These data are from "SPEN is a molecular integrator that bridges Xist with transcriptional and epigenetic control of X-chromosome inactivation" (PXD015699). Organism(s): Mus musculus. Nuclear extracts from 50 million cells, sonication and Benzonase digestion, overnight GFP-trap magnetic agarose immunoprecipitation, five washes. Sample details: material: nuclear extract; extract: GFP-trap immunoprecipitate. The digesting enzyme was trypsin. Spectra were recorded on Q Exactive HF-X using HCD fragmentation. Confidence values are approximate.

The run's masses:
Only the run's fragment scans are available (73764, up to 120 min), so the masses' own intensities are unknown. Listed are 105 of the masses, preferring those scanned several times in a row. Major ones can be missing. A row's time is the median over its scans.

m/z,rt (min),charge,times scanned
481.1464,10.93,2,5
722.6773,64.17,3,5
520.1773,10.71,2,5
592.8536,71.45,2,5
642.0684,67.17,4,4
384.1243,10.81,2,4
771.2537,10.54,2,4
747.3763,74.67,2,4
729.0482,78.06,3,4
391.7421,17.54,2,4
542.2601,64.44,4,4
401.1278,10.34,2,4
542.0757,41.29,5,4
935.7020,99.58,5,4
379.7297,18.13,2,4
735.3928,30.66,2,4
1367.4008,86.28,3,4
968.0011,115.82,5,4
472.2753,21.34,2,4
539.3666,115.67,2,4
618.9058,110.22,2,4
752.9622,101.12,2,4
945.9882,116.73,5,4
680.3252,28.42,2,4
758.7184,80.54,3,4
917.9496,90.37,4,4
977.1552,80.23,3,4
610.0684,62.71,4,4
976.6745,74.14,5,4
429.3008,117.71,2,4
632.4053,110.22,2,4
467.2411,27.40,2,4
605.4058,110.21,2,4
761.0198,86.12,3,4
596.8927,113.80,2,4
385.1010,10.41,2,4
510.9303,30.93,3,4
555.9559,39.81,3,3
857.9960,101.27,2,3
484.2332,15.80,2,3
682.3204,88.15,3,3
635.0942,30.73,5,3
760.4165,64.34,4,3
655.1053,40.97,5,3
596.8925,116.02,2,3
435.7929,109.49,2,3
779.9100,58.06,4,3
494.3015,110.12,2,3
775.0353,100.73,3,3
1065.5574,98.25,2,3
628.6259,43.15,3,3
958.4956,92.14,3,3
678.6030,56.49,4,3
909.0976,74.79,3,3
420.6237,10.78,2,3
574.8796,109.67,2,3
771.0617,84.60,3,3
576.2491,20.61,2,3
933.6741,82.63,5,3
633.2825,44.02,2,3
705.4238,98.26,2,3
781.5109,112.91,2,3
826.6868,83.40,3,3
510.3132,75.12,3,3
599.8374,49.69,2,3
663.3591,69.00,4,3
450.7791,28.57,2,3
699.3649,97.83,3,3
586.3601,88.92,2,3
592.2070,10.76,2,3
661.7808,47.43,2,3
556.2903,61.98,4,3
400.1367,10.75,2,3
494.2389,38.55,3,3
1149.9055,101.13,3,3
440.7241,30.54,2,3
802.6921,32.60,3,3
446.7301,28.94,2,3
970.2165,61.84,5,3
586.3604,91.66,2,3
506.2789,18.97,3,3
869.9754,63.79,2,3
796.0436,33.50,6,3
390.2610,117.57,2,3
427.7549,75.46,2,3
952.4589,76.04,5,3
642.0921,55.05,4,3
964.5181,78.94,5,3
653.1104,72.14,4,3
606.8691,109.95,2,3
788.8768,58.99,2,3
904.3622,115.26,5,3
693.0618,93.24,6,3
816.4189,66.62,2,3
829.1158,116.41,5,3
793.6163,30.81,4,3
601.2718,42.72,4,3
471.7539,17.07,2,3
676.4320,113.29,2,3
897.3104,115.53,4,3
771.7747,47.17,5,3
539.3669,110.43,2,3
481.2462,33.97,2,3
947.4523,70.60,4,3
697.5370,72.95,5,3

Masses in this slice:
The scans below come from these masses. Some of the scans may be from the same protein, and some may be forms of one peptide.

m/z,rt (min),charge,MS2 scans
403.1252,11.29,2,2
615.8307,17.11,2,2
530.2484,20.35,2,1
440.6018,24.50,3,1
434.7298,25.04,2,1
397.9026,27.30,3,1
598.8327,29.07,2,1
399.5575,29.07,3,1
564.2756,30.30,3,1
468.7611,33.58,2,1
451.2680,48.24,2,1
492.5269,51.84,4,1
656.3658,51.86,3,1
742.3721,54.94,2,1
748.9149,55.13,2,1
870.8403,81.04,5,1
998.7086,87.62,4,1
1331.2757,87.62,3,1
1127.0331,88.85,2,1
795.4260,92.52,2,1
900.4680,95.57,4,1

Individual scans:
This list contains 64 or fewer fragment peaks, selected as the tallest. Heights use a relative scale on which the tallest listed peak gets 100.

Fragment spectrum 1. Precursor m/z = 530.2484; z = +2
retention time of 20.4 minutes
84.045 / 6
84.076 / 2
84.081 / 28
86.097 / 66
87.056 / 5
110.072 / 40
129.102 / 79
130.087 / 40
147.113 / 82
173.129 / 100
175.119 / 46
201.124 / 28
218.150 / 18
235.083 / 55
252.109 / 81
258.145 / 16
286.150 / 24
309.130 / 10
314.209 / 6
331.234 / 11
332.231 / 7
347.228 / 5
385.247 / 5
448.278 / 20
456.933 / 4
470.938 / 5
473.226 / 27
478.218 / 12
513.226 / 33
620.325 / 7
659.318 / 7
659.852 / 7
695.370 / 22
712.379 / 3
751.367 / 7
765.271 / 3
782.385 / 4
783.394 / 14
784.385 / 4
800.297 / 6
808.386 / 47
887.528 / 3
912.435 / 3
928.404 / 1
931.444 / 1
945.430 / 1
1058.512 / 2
Possible sequences:
* NHGMGDTSIK, 99%
Protein: Microprocessor complex subunit DGCR8 (Dgcr8, Q9EQM6)
Peak labels: 173.129 is int(SI-CO); 147.113 is y1; 252.109 is b2; 129.102 is y1-H2O; 86.097 is imm. L/I; 235.083 is b2-NH3; 808.386 is y8; 130.087 is y1-NH3; 110.072 is imm. H; 84.081 is imm. K-NH3; 201.124 is int(SI); 473.226 is y9(2+); 448.278 is y4; 309.130 is b3; 620.325 is y6; 751.367 is y7; 800.297 is b8; 347.228 is y3; 87.056 is a1

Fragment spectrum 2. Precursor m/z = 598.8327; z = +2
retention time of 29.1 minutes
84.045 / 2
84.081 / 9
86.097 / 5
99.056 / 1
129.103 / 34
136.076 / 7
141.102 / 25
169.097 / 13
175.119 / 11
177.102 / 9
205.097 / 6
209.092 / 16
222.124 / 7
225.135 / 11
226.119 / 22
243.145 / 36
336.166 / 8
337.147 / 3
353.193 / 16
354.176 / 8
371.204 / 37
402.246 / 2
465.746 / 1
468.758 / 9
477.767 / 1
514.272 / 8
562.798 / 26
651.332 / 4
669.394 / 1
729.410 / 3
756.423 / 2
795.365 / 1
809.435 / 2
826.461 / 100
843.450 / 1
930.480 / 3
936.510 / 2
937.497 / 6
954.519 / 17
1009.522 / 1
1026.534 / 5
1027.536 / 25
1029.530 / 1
Possible sequences:
* NKQPMPVNIR, 99%
Protein: Chromatin target of PRMT1 protein (Chtop, Q9CY57)
Peak labels: 826.461 is y7; 371.204 is b3; 243.145 is b2; 226.119 is b2-NH3; 954.519 is y8; 353.193 is b3-H2O; 225.135 is b2-H2O; 175.119 is y1; 84.081 is imm. K-NH3; 354.176 is b3-NH3; 937.497 is y8-NH3; 86.097 is imm. L/I; 729.410 is y6; 809.435 is y7-NH3; 402.246 is y3; 84.045 is imm. Q-NH3; 477.767 is y8(2+)

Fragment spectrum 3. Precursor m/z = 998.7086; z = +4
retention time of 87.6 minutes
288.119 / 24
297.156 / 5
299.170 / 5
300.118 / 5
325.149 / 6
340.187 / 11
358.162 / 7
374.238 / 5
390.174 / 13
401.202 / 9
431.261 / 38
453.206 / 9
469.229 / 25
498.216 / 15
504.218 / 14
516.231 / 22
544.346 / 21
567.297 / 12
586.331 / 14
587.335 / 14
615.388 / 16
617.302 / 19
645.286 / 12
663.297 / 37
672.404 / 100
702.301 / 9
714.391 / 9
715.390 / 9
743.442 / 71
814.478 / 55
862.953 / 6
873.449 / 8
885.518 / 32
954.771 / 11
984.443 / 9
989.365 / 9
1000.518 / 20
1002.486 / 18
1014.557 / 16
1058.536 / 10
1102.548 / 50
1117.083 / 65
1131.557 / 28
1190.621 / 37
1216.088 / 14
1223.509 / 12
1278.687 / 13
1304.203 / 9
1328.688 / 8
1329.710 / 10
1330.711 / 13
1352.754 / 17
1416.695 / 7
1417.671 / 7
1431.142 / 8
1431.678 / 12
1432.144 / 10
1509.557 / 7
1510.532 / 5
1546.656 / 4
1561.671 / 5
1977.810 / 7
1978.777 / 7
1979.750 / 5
Possible sequences:
* SAELDFPLEEPDSMGGDSGSMDEKDPLGAEAAAGALGQVK, 90%
Protein: Microprocessor complex subunit DGCR8 (Dgcr8, Q9EQM6)
Peak labels: 672.404 is y7; 743.442 is y8; 814.478 is y9; 431.261 is y4; 663.297 is b6; 885.518 is y10; 469.229 is int(PLEE); 288.119 is b3; 516.231 is b5; 544.346 is y5; 1002.486 is b9; 1352.754 is y15; 1014.557 is y11; 615.388 is y6; 498.216 is b5-H2O; 1216.088 is y26(2+); 645.286 is b6-H2O; 340.187 is int(PLE); 401.202 is b4; 1431.142 is y30(2+); 358.162 is int(ELD); 862.953 is y18(2+); 1561.671 is b14; 374.238 is y3; 300.118 is int(PDS); 299.170 is int(LGQ)
Probably co-isolated: NFQNIFPPSATLHLSNIPPSVTMDDLK, 3+, precursor 999.52. Ions: 390.174 is b3; 504.218 is b4; 617.302 is b5; 1102.548 is y10; 1416.695 is y13

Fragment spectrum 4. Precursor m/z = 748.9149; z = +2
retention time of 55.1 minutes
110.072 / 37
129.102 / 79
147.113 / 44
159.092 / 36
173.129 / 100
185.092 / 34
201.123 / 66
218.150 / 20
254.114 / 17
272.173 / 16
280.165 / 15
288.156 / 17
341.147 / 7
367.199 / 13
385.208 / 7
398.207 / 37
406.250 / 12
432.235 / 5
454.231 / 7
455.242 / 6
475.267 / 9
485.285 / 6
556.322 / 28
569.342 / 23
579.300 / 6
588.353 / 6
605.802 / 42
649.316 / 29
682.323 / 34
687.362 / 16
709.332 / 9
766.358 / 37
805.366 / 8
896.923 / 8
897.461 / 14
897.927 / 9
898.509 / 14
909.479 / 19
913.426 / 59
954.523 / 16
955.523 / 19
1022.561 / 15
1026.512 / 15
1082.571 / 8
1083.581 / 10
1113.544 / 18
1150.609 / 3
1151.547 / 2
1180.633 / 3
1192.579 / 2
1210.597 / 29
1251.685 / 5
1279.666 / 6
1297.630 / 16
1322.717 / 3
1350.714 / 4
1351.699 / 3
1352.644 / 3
Possible sequences:
* ARELVPQDLWAAK, 90%
Protein: Integrator complex subunit 10 (Ints10, Q8K2A7)
Peak labels: 129.102 is y1-H2O; 201.123 is y2-NH3; 147.113 is y1; 159.092 is imm. W; 569.342 is b5; 218.150 is y2; 909.479 is b8; 1022.561 is b9; 475.267 is y4; 341.147 is int(PQD); 454.231 is int(PQDL); 588.353 is y5; 1279.666 is b11; 455.242 is b8(2+); 1251.685 is y11-H2O; 1350.714 is b12; 1322.717 is a12
Probably co-isolated: SISPSIFGGMDMKK, 2+, precursor 749.38. Ions: 288.156 is b3; 385.208 is b4; 406.250 is y3; 709.332 is y6; 766.358 is y7; 913.426 is y8; 1026.512 is y9; 1113.544 is y10; 1210.597 is y11; 1297.630 is y12

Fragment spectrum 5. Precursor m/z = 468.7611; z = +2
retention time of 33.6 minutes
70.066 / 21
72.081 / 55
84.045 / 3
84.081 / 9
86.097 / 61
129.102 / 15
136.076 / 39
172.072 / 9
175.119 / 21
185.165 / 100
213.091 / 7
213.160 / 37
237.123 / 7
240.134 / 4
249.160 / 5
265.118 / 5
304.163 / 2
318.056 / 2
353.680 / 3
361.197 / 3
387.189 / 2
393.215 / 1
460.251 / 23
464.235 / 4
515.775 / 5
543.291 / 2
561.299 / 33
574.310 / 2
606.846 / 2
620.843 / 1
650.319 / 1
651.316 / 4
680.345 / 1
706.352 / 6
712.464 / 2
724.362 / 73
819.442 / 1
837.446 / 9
Possible sequences:
* VLYTGVER, 99%
Protein: Microprocessor complex subunit DGCR8 (Dgcr8, Q9EQM6)
Peak labels: 185.165 is a2; 724.362 is y6; 86.097 is imm. L/I; 72.081 is imm. V; 136.076 is imm. Y; 213.160 is b2; 561.299 is y5; 460.251 is y4; 175.119 is y1; 837.446 is y7; 237.123 is int(YT-CO); 706.352 is y6-H2O; 265.118 is int(YT); 84.045 is imm. E-H2O; 353.680 is y6-H2O(2+); 304.163 is y2; 543.291 is y5-H2O; 387.189 is int(TGVE); 819.442 is y7-H2O

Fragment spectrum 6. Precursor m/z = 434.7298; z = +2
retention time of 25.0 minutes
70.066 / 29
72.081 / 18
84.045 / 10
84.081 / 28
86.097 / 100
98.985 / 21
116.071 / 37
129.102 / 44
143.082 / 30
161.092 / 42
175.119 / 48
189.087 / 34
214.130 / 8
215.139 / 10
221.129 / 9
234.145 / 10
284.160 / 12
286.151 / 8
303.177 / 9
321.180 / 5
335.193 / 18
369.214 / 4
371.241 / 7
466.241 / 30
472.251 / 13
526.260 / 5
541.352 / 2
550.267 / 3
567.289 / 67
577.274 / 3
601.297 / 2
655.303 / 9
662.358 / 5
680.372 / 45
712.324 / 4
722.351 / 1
Possible sequences:
* STLTYQR, 99%
Protein: Plakophilin-4 (Pkp4, Q68FH0)
Peak labels: 86.097 is imm. L/I; 567.289 is y4; 175.119 is y1; 680.372 is y5; 161.092 is a2; 189.087 is b2; 466.241 is y3; 284.160 is b3-H2O; 84.045 is imm. Q-NH3; 215.139 is int(TL); 303.177 is y2; 286.151 is y2-NH3; 662.358 is y5-H2O; 550.267 is y4-NH3

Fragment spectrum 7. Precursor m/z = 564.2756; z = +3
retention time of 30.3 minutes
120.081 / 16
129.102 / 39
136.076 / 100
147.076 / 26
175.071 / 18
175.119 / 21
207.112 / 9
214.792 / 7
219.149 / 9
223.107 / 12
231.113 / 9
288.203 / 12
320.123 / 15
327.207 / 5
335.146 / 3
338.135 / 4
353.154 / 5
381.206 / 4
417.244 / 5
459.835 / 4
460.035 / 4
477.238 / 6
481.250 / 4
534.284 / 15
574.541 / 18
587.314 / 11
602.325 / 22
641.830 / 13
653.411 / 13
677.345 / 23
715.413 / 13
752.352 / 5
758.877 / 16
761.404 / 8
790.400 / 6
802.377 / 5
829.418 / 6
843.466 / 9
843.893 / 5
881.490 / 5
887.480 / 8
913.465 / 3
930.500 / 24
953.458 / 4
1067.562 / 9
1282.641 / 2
Possible sequences:
* SSYASQHSQLGQELR, 99%
Protein: Plakophilin-4 (Pkp4, Q68FH0)
Peak labels: 136.076 is imm. Y; 147.076 is a2; 930.500 is y8; 677.345 is y12(2+); 602.325 is y5; 175.119 is y1; 175.071 is b2; 758.877 is y13(2+); 534.284 is y9(2+); 320.123 is b3-H2O; 641.830 is y11(2+); 715.413 is y6; 288.203 is y2; 1067.562 is y9; 843.466 is y7; 417.244 is y3; 353.154 is int(SQH); 338.135 is b3; 335.146 is int(SQH-H2O); 913.465 is y8-NH3; 1282.641 is y11

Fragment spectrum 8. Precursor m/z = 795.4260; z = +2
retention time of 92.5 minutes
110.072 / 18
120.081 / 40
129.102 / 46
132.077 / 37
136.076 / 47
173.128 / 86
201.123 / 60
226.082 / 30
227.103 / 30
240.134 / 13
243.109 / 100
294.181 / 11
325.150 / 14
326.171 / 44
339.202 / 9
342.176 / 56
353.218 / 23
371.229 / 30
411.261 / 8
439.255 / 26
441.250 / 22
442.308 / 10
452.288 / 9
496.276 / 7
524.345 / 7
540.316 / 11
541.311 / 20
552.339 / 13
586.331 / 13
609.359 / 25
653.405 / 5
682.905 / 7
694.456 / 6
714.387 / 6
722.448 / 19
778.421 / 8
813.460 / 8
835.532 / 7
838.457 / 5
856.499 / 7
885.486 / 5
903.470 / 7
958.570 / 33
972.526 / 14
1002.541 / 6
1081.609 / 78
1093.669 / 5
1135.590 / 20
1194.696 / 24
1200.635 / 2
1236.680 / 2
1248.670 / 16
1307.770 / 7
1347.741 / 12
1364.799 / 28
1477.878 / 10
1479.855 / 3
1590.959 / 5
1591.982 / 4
Possible sequences:
* NQVLYSTMLVFFK, 99%
Protein: Integrator complex subunit 10 (Ints10, Q8K2A7)
Peak labels: 243.109 is b2; 342.176 is b3; 136.076 is imm. Y; 129.102 is y1-H2O; 120.081 is imm. F; 226.082 is b2-NH3; 441.250 is y3; 1135.590 is y9; 1248.670 is y10; 972.526 is y8; 325.150 is b3-NH3; 1347.741 is y11; 540.316 is y4; 294.181 is y2; 653.405 is y5; 885.486 is y7

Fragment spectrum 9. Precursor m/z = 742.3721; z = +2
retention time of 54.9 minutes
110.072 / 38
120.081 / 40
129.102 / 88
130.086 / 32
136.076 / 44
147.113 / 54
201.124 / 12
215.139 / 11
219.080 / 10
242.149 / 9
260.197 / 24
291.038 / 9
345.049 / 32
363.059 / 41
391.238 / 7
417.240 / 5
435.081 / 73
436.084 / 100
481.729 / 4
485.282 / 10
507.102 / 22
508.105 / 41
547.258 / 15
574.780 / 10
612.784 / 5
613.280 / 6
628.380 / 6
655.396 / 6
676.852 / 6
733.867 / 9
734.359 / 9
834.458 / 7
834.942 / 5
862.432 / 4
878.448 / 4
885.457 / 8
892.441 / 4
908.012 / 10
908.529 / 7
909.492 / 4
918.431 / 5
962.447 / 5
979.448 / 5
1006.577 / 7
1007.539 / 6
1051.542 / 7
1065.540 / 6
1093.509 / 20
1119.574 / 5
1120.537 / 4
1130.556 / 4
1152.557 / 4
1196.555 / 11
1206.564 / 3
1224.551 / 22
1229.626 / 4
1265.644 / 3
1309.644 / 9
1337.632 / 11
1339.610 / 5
Possible sequences:
* MSLNERFTNMLK, 99%
Protein: Chromatin target of PRMT1 protein (Chtop, Q9CY57)
Peak labels: 129.102 is y1-H2O; 147.113 is y1; 120.081 is imm. F; 130.086 is y1-NH3; 260.197 is y2; 1224.551 is b10; 1093.509 is b9; 547.258 is b9(2+); 1337.632 is b11; 1196.555 is a10; 219.080 is b2; 733.867 is parent-NH3(2+); 1309.644 is a11; 391.238 is y3; 676.852 is y11(2+); 613.280 is b10(2+)+i; 962.447 is b8-NH3; 612.784 is b10(2+); 909.492 is y7

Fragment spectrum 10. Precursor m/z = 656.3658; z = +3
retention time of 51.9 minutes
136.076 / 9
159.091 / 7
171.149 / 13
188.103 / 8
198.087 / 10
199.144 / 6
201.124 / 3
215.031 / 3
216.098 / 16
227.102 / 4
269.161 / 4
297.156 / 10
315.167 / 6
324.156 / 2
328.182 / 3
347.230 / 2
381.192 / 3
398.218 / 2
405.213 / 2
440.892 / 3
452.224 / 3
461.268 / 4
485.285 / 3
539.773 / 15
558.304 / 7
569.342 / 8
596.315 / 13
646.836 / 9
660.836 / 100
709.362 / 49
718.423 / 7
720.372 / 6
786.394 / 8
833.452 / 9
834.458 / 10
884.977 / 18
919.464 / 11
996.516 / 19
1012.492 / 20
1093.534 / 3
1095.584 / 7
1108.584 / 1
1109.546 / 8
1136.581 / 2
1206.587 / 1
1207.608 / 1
Possible sequences:
* VVTWSRPYFLGTGSIRK, 90%
Protein: Microprocessor complex subunit DGCR8 (Dgcr8, Q9EQM6)
Peak labels: 884.977 is y15(2+); 171.149 is a2; 834.458 is y14(2+); 136.076 is imm. Y; 159.091 is imm. W; 718.423 is y7; 199.144 is b2; 1136.581 is b9; 405.213 is b7-NH3(2+)
Probably co-isolated: VPDRGGRPNEIEPPPPEMPPWQK, 4+, precursor 656.58. Ions: 558.304 is y4; 786.394 is y6; 1012.492 is y8; 1109.546 is y9

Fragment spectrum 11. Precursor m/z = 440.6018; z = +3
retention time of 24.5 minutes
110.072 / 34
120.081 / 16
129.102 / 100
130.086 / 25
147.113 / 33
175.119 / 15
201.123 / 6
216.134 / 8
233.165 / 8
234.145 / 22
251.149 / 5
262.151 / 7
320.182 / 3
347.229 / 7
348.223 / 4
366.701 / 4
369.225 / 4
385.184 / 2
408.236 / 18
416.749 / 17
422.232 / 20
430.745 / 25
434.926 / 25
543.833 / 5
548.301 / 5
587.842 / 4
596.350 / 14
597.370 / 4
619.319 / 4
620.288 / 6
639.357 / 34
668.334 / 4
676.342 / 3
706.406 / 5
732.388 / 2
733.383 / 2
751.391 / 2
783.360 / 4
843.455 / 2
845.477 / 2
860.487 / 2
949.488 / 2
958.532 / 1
Possible sequences:
* KNRPNLHILSK, 99%
Protein: Microprocessor complex subunit DGCR8 (Dgcr8, Q9EQM6)
Peak labels: 129.102 is y1-H2O; 110.072 is imm. H; 147.113 is y1; 430.745 is b7(2+); 434.926 is parent-NH3(3+); 130.086 is y1-NH3; 234.145 is y2; 422.232 is b7-NH3(2+); 596.350 is y10(2+); 216.134 is y2-H2O; 347.229 is y3; 201.123 is int(LS); 251.149 is int(LH); 706.406 is b6-NH3; 543.833 is b9(2+); 597.370 is y5; 587.842 is y10-NH3(2+); 843.455 is b7-NH3; 860.487 is b7

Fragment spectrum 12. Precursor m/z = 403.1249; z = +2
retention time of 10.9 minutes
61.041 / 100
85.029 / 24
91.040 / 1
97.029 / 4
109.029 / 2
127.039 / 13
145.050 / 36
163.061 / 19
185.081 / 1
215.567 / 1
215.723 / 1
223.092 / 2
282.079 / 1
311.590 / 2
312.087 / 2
Possible sequences: unidentified

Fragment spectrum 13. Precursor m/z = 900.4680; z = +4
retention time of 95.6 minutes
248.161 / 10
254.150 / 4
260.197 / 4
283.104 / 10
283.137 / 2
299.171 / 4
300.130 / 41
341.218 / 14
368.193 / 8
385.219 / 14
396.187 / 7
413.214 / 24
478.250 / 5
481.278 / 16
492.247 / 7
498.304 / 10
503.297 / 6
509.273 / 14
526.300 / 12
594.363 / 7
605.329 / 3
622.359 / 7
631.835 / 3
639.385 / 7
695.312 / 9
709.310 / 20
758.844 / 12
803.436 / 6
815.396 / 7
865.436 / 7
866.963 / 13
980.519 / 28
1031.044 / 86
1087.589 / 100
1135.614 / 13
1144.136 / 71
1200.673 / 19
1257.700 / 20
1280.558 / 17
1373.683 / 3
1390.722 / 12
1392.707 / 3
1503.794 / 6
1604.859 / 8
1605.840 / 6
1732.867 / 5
Possible sequences:
* AFTDSRDDMALGHVIVLLQQEWPRGENLFLK, 60%
Protein: Integrator complex subunit 10 (Ints10, Q8K2A7), if the peptide is right
Peak labels: 709.310 is b13(2+); 1280.558 is b12; 758.844 is b14(2+); 815.396 is b15(2+); 803.436 is y7-NH3; 260.197 is y2
Probably co-isolated: GQNLLLTNLQTIQGILERSETETK, 3+, precursor 900.49. Ions: 248.161 is y2; 300.130 is b3; 413.214 is b4; 478.250 is y4; 526.300 is b5; 639.385 is b6; 1390.722 is y12; 1503.794 is y13; 1604.859 is y14

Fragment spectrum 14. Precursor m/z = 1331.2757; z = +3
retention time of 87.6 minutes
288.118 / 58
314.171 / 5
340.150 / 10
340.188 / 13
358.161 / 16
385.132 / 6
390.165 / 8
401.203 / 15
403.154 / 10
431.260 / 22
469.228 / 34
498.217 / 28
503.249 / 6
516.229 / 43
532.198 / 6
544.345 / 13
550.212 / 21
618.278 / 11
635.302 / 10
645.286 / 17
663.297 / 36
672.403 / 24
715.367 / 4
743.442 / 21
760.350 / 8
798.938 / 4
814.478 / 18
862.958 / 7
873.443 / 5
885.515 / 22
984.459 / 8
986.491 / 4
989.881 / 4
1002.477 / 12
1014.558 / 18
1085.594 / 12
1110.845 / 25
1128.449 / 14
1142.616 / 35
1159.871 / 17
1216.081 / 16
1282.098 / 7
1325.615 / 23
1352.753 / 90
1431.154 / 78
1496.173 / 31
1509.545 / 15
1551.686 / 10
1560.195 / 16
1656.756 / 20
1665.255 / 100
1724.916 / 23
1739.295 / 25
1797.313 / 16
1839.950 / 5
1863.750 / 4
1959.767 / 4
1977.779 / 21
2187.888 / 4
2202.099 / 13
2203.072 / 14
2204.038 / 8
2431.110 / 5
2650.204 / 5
The same neutral mass as scan 3, at another charge and at about the same time. Recurring here: scan 3's y8, y9, y10, y11, y15, y18(2+), y26(2+) and y30(2+).
Possible sequences:
* SAELDFPLEEPDSMGGDSGSMDEKDPLGAEAAAGALGQVK, 99%
Protein: Microprocessor complex subunit DGCR8 (Dgcr8, Q9EQM6)
Peak labels: 1665.255 is y34(2+); 1352.753 is y15; 1431.154 is y30(2+); 288.118 is b3; 516.229 is b5; 663.297 is b6; 1142.616 is y13; 469.228 is int(PLEE); 498.217 is b5-H2O; 672.403 is y7; 1724.916 is y18; 885.515 is y10; 431.260 is y4; 743.442 is y8; 1656.756 is y34-NH3(2+); 814.478 is y9; 1014.558 is y11; 645.286 is b6-H2O; 358.161 is int(ELD); 1560.195 is y32(2+); 1216.081 is y26(2+); 401.203 is b4; 340.188 is int(PLE); 544.345 is y5; 1085.594 is y12; 1002.477 is b9; 635.302 is a6; 340.150 is int(ELD-H2O); 1551.686 is y32-NH3(2+); 984.459 is b9-H2O; 760.350 is b7; 862.958 is y18(2+); 314.171 is int(AEL); 1839.950 is y19

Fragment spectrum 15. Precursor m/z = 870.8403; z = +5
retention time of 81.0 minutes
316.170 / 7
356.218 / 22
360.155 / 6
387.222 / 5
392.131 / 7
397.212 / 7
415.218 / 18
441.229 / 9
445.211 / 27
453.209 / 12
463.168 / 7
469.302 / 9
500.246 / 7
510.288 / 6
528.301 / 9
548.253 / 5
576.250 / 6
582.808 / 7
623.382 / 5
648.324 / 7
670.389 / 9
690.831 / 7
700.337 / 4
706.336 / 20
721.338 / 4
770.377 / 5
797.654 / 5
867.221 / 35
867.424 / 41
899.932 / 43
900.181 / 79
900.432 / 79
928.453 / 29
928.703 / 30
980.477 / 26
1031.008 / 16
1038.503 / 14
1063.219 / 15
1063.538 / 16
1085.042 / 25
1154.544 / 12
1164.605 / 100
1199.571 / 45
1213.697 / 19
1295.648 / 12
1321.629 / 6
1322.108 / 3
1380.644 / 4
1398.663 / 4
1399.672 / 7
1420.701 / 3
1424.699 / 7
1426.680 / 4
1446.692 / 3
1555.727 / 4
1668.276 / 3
Possible sequences:
* ATLEILIPDFVKQTSEEKPKDSEELEYFNHISIEDSR, 60%
Protein: Microprocessor complex subunit DGCR8 (Dgcr8, Q9EQM6), if the peptide is right
Peak labels: 1199.571 is y30(3+); 356.218 is int(LEI); 706.336 is y6; 415.218 is b4; 1154.544 is y19(2+); 528.301 is b5; 469.302 is int(LEIL); 690.831 is y11(2+); 397.212 is b4-H2O; 510.288 is b5-H2O; 360.155 is y3-NH3; 623.382 is b6-H2O; 387.222 is a4; 1380.644 is y11
Probably co-isolated: AIMEMPSFYSPTLPR, 2+, precursor 870.43. Ions: 316.170 is b3; 445.211 is b4; 576.250 is b5; 670.389 is y6; 1164.605 is y10; 1295.648 is y11; 1555.727 is y13

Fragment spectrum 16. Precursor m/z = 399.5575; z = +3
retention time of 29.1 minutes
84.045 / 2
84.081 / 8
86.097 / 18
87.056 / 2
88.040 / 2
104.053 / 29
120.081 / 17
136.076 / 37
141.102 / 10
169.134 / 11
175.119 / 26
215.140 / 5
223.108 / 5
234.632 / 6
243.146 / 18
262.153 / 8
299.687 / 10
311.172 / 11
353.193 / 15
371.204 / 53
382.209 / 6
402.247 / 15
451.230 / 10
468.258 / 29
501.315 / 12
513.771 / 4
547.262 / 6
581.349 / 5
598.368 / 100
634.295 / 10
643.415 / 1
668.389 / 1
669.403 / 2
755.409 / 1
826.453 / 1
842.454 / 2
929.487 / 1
The same neutral mass as scan 2, at another charge and at about the same time. Recurring here: scan 2's b2, b3, y1 and y3.
Possible sequences:
* NKQPMPVNIR, 99%
Protein: Chromatin target of PRMT1 protein (Chtop, Q9CY57)
Peak labels: 598.368 is y5; 371.204 is b3; 104.053 is imm. M; 468.258 is b4; 175.119 is y1; 86.097 is imm. L/I; 243.146 is b2; 353.193 is b3-H2O; 402.247 is y3; 501.315 is y4; 311.172 is int(PVN); 451.230 is b4-NH3; 299.687 is y5(2+); 84.081 is imm. K-NH3; 234.632 is b4(2+); 87.056 is a1; 84.045 is imm. Q-NH3

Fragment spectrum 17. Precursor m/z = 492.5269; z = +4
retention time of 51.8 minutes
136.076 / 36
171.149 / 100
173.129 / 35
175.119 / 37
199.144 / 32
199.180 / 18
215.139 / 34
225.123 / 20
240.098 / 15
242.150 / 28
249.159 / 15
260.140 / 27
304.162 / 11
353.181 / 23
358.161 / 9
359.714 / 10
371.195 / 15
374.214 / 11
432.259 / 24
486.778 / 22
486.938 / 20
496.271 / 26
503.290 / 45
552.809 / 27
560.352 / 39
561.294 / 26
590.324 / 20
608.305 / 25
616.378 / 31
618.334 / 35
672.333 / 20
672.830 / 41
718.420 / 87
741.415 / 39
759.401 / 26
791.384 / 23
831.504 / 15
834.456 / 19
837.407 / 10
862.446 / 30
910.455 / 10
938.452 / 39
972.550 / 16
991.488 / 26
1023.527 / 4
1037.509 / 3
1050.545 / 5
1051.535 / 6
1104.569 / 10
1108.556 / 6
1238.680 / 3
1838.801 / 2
The same neutral mass as scan 10, at another charge and at about the same time. The peaks in common include scan 10's b2, y7 and y14(2+).
Possible sequences:
* VVTWSRPYFLGTGSIRK, 90%
Protein: Microprocessor complex subunit DGCR8 (Dgcr8, Q9EQM6)
Peak labels: 171.149 is a2; 718.420 is y7; 741.415 is y13(2+); 560.352 is y5; 136.076 is imm. Y; 199.144 is b2; 590.324 is y15(3+); 834.456 is y14(2+); 831.504 is y8; 359.714 is y7(2+); 1238.680 is y11
Probably co-isolated: IQELEDMLAKER, 3+, precursor 492.26. Ions: 175.119 is y1; 242.150 is b2; 304.162 is y2; 371.195 is b3; 432.259 is y3; 503.290 is y4; 616.378 is y5; 862.446 is y7; 991.488 is y8; 1104.569 is y9

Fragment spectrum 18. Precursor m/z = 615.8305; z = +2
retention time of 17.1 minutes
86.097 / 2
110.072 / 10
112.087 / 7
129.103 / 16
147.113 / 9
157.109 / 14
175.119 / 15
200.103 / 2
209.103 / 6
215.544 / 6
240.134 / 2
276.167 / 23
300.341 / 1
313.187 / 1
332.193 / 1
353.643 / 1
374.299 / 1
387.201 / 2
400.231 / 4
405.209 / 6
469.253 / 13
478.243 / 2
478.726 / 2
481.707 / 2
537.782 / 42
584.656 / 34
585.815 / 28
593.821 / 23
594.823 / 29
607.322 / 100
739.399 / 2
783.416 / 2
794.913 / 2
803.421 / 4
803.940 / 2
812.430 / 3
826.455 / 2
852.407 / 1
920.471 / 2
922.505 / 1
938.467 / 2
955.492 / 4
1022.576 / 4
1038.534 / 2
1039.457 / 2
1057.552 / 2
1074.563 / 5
Possible sequences:
* RLAAEREETR, 90%
Protein: Microprocessor complex subunit DGCR8 (Dgcr8, Q9EQM6)
Peak labels: 607.322 is parent-NH3(2+); 537.782 is y9(2+); 276.167 is y2; 175.119 is y1; 157.109 is y1-H2O; 469.253 is b8-H2O(2+); 112.087 is imm. R-NH3; 405.209 is y3; 1074.563 is y9; 955.492 is b8; 86.097 is imm. L/I; 387.201 is y3-H2O; 826.455 is b7; 1038.534 is b9-H2O; 938.467 is b8-NH3

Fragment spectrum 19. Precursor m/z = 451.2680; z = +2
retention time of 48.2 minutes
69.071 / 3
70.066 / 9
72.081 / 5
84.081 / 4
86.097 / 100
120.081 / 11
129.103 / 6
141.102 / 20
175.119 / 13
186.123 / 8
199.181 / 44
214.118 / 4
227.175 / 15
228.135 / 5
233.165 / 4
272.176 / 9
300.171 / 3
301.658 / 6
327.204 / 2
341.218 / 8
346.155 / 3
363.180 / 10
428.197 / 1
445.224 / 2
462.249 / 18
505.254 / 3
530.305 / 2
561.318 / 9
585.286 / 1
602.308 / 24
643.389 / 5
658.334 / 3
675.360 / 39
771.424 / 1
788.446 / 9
Possible sequences:
* ILNVVGMR, 99%
Protein: Integrator complex subunit 10 (Ints10, Q8K2A7)
Peak labels: 86.097 is imm. L/I; 199.181 is a2; 675.360 is y6; 462.249 is y4; 227.175 is b2; 175.119 is y1; 363.180 is y3; 788.446 is y7; 561.318 is y5; 341.218 is b3; 186.123 is int(NV-CO); 228.135 is int(LN); 72.081 is imm. V; 214.118 is int(NV); 346.155 is y3-NH3; 658.334 is y6-NH3; 445.224 is y4-NH3; 327.204 is int(LNV); 771.424 is y7-NH3

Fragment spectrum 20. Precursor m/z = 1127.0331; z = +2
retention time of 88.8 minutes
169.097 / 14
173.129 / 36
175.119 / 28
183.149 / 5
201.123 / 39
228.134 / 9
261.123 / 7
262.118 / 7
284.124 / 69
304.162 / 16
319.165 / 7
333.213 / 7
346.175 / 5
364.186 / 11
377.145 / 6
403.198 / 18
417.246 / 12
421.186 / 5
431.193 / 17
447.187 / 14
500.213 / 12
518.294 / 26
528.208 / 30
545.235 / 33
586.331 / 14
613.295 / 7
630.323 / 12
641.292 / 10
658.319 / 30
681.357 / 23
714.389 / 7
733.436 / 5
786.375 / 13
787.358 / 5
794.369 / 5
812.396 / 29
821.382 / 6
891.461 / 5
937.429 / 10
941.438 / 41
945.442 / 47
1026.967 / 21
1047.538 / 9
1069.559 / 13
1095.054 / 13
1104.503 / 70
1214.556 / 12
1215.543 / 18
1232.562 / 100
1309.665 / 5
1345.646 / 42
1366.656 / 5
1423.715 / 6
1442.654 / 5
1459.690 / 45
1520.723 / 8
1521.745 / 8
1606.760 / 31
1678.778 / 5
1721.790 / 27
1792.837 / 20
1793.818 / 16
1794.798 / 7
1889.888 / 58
Possible sequences:
* SLYPADFNIQYEMYTIER, 99%
Protein: Integrator complex subunit 10 (Ints10, Q8K2A7)
Peak labels: 1232.562 is y9; 1104.503 is y8; 284.124 is int(PAD); 1889.888 is y15; 945.442 is y15(2+); 1459.690 is y11; 1345.646 is y10; 941.438 is y7; 201.123 is b2; 173.129 is a2; 545.235 is int(PADFN); 1606.760 is y12; 658.319 is int(PADFNI); 812.396 is y6; 175.119 is y1; 1721.790 is y13; 518.294 is y4; 681.357 is y5; 1026.967 is y16(2+); 1792.837 is y14; 1215.543 is y9-NH3; 431.193 is int(PADF); 304.162 is y2; 169.097 is int(PA); 447.187 is int(YPAD); 417.246 is y3; 1214.556 is y9-H2O; 364.186 is b3; 228.134 is int(NI); 261.123 is int(YP); 262.118 is int(FN); 377.145 is int(DFN); 346.175 is b3-H2O; 794.369 is b7; 1442.654 is y11-NH3

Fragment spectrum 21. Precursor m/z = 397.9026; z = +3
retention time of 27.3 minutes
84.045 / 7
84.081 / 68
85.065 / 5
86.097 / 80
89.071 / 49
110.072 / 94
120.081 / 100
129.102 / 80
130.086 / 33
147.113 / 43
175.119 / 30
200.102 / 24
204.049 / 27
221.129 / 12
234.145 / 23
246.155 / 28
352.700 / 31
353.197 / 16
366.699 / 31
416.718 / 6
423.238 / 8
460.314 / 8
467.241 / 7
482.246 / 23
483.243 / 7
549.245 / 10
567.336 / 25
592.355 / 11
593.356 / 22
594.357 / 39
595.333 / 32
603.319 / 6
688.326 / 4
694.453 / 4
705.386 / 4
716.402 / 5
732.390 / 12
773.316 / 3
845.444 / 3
Against scan 11, this peptide measures about 128.10 Da lighter. The peaks in common include that scan's y1 and y2. Shifted by that mass, divided by the ion's charge: that scan's b7 to 732.390 (b6 here), b7(2+) to 366.699 (b6(2+) here).
Possible sequences:
* NRPNLHILSK, 99%
Protein: Microprocessor complex subunit DGCR8 (Dgcr8, Q9EQM6)
Peak labels: 110.072 is imm. H; 129.102 is y1-H2O; 86.097 is imm. L/I; 84.081 is imm. K-NH3; 147.113 is y1; 130.086 is y1-NH3; 595.333 is b5; 366.699 is b6(2+); 567.336 is a5; 234.145 is y2; 482.246 is b4; 732.390 is b6; 460.314 is y4; 423.238 is b7(2+)

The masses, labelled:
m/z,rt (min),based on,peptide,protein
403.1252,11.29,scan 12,unassigned,-
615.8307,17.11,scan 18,RLAAEREETR,Dgcr8
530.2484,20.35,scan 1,NHGMGDTSIK,Dgcr8
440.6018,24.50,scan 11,KNRPNLHILSK,Dgcr8
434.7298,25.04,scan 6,STLTYQR,Pkp4
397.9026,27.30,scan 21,NRPNLHILSK,Dgcr8
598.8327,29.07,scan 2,NKQPMPVNIR,Chtop
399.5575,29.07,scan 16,NKQPMPVNIR,Chtop
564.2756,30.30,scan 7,SSYASQHSQLGQELR,Pkp4
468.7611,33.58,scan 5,VLYTGVER,Dgcr8
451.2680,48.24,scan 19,ILNVVGMR,Ints10
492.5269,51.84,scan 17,VVTWSRPYFLGTGSIRK,Dgcr8
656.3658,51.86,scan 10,VVTWSRPYFLGTGSIRK,Dgcr8
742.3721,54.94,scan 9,MSLNERFTNMLK,Chtop
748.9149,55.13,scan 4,ARELVPQDLWAAK,Ints10
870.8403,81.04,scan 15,ATLEILIPDFVKQTSEEKPKDSEELEYFNHISIEDSR (uncertain),"Dgcr8, if the peptide is right"
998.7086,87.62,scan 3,SAELDFPLEEPDSMGGDSGSMDEKDPLGAEAAAGALGQVK,Dgcr8
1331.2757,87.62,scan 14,SAELDFPLEEPDSMGGDSGSMDEKDPLGAEAAAGALGQVK,Dgcr8
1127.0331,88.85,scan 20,SLYPADFNIQYEMYTIER,Ints10
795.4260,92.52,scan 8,NQVLYSTMLVFFK,Ints10
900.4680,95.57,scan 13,AFTDSRDDMALGHVIVLLQQEWPRGENLFLK (uncertain),"Ints10, if the peptide is right"

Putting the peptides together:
- Scans 1, 3, 5, 10, 11, 14, 17, 18 and 21: 7 peptides of Microprocessor complex subunit DGCR8 (Dgcr8, Q9EQM6). These scans cover residues 135-142, 326-342, 385-424, 631-640, 724-734 and 741-750 of its 773 residues. Scan 15 may belong here too.
- Scans 2, 9 and 16: 2 peptides of Chromatin target of PRMT1 protein (Chtop, Q9CY57). These scans cover residues 17-38 of its 249 residues.
- Scans 4, 8, 19 and 20: 4 peptides of Integrator complex subunit 10 (Ints10, Q8K2A7). These scans cover residues 14-26, 34-51, 262-269 and 308-320 of its 710 residues. Scan 13 may belong here too.
- Scans 6 and 7: 2 peptides of Plakophilin-4 (Pkp4, Q68FH0). These scans cover residues 387-401 and 460-466 of its 1190 residues.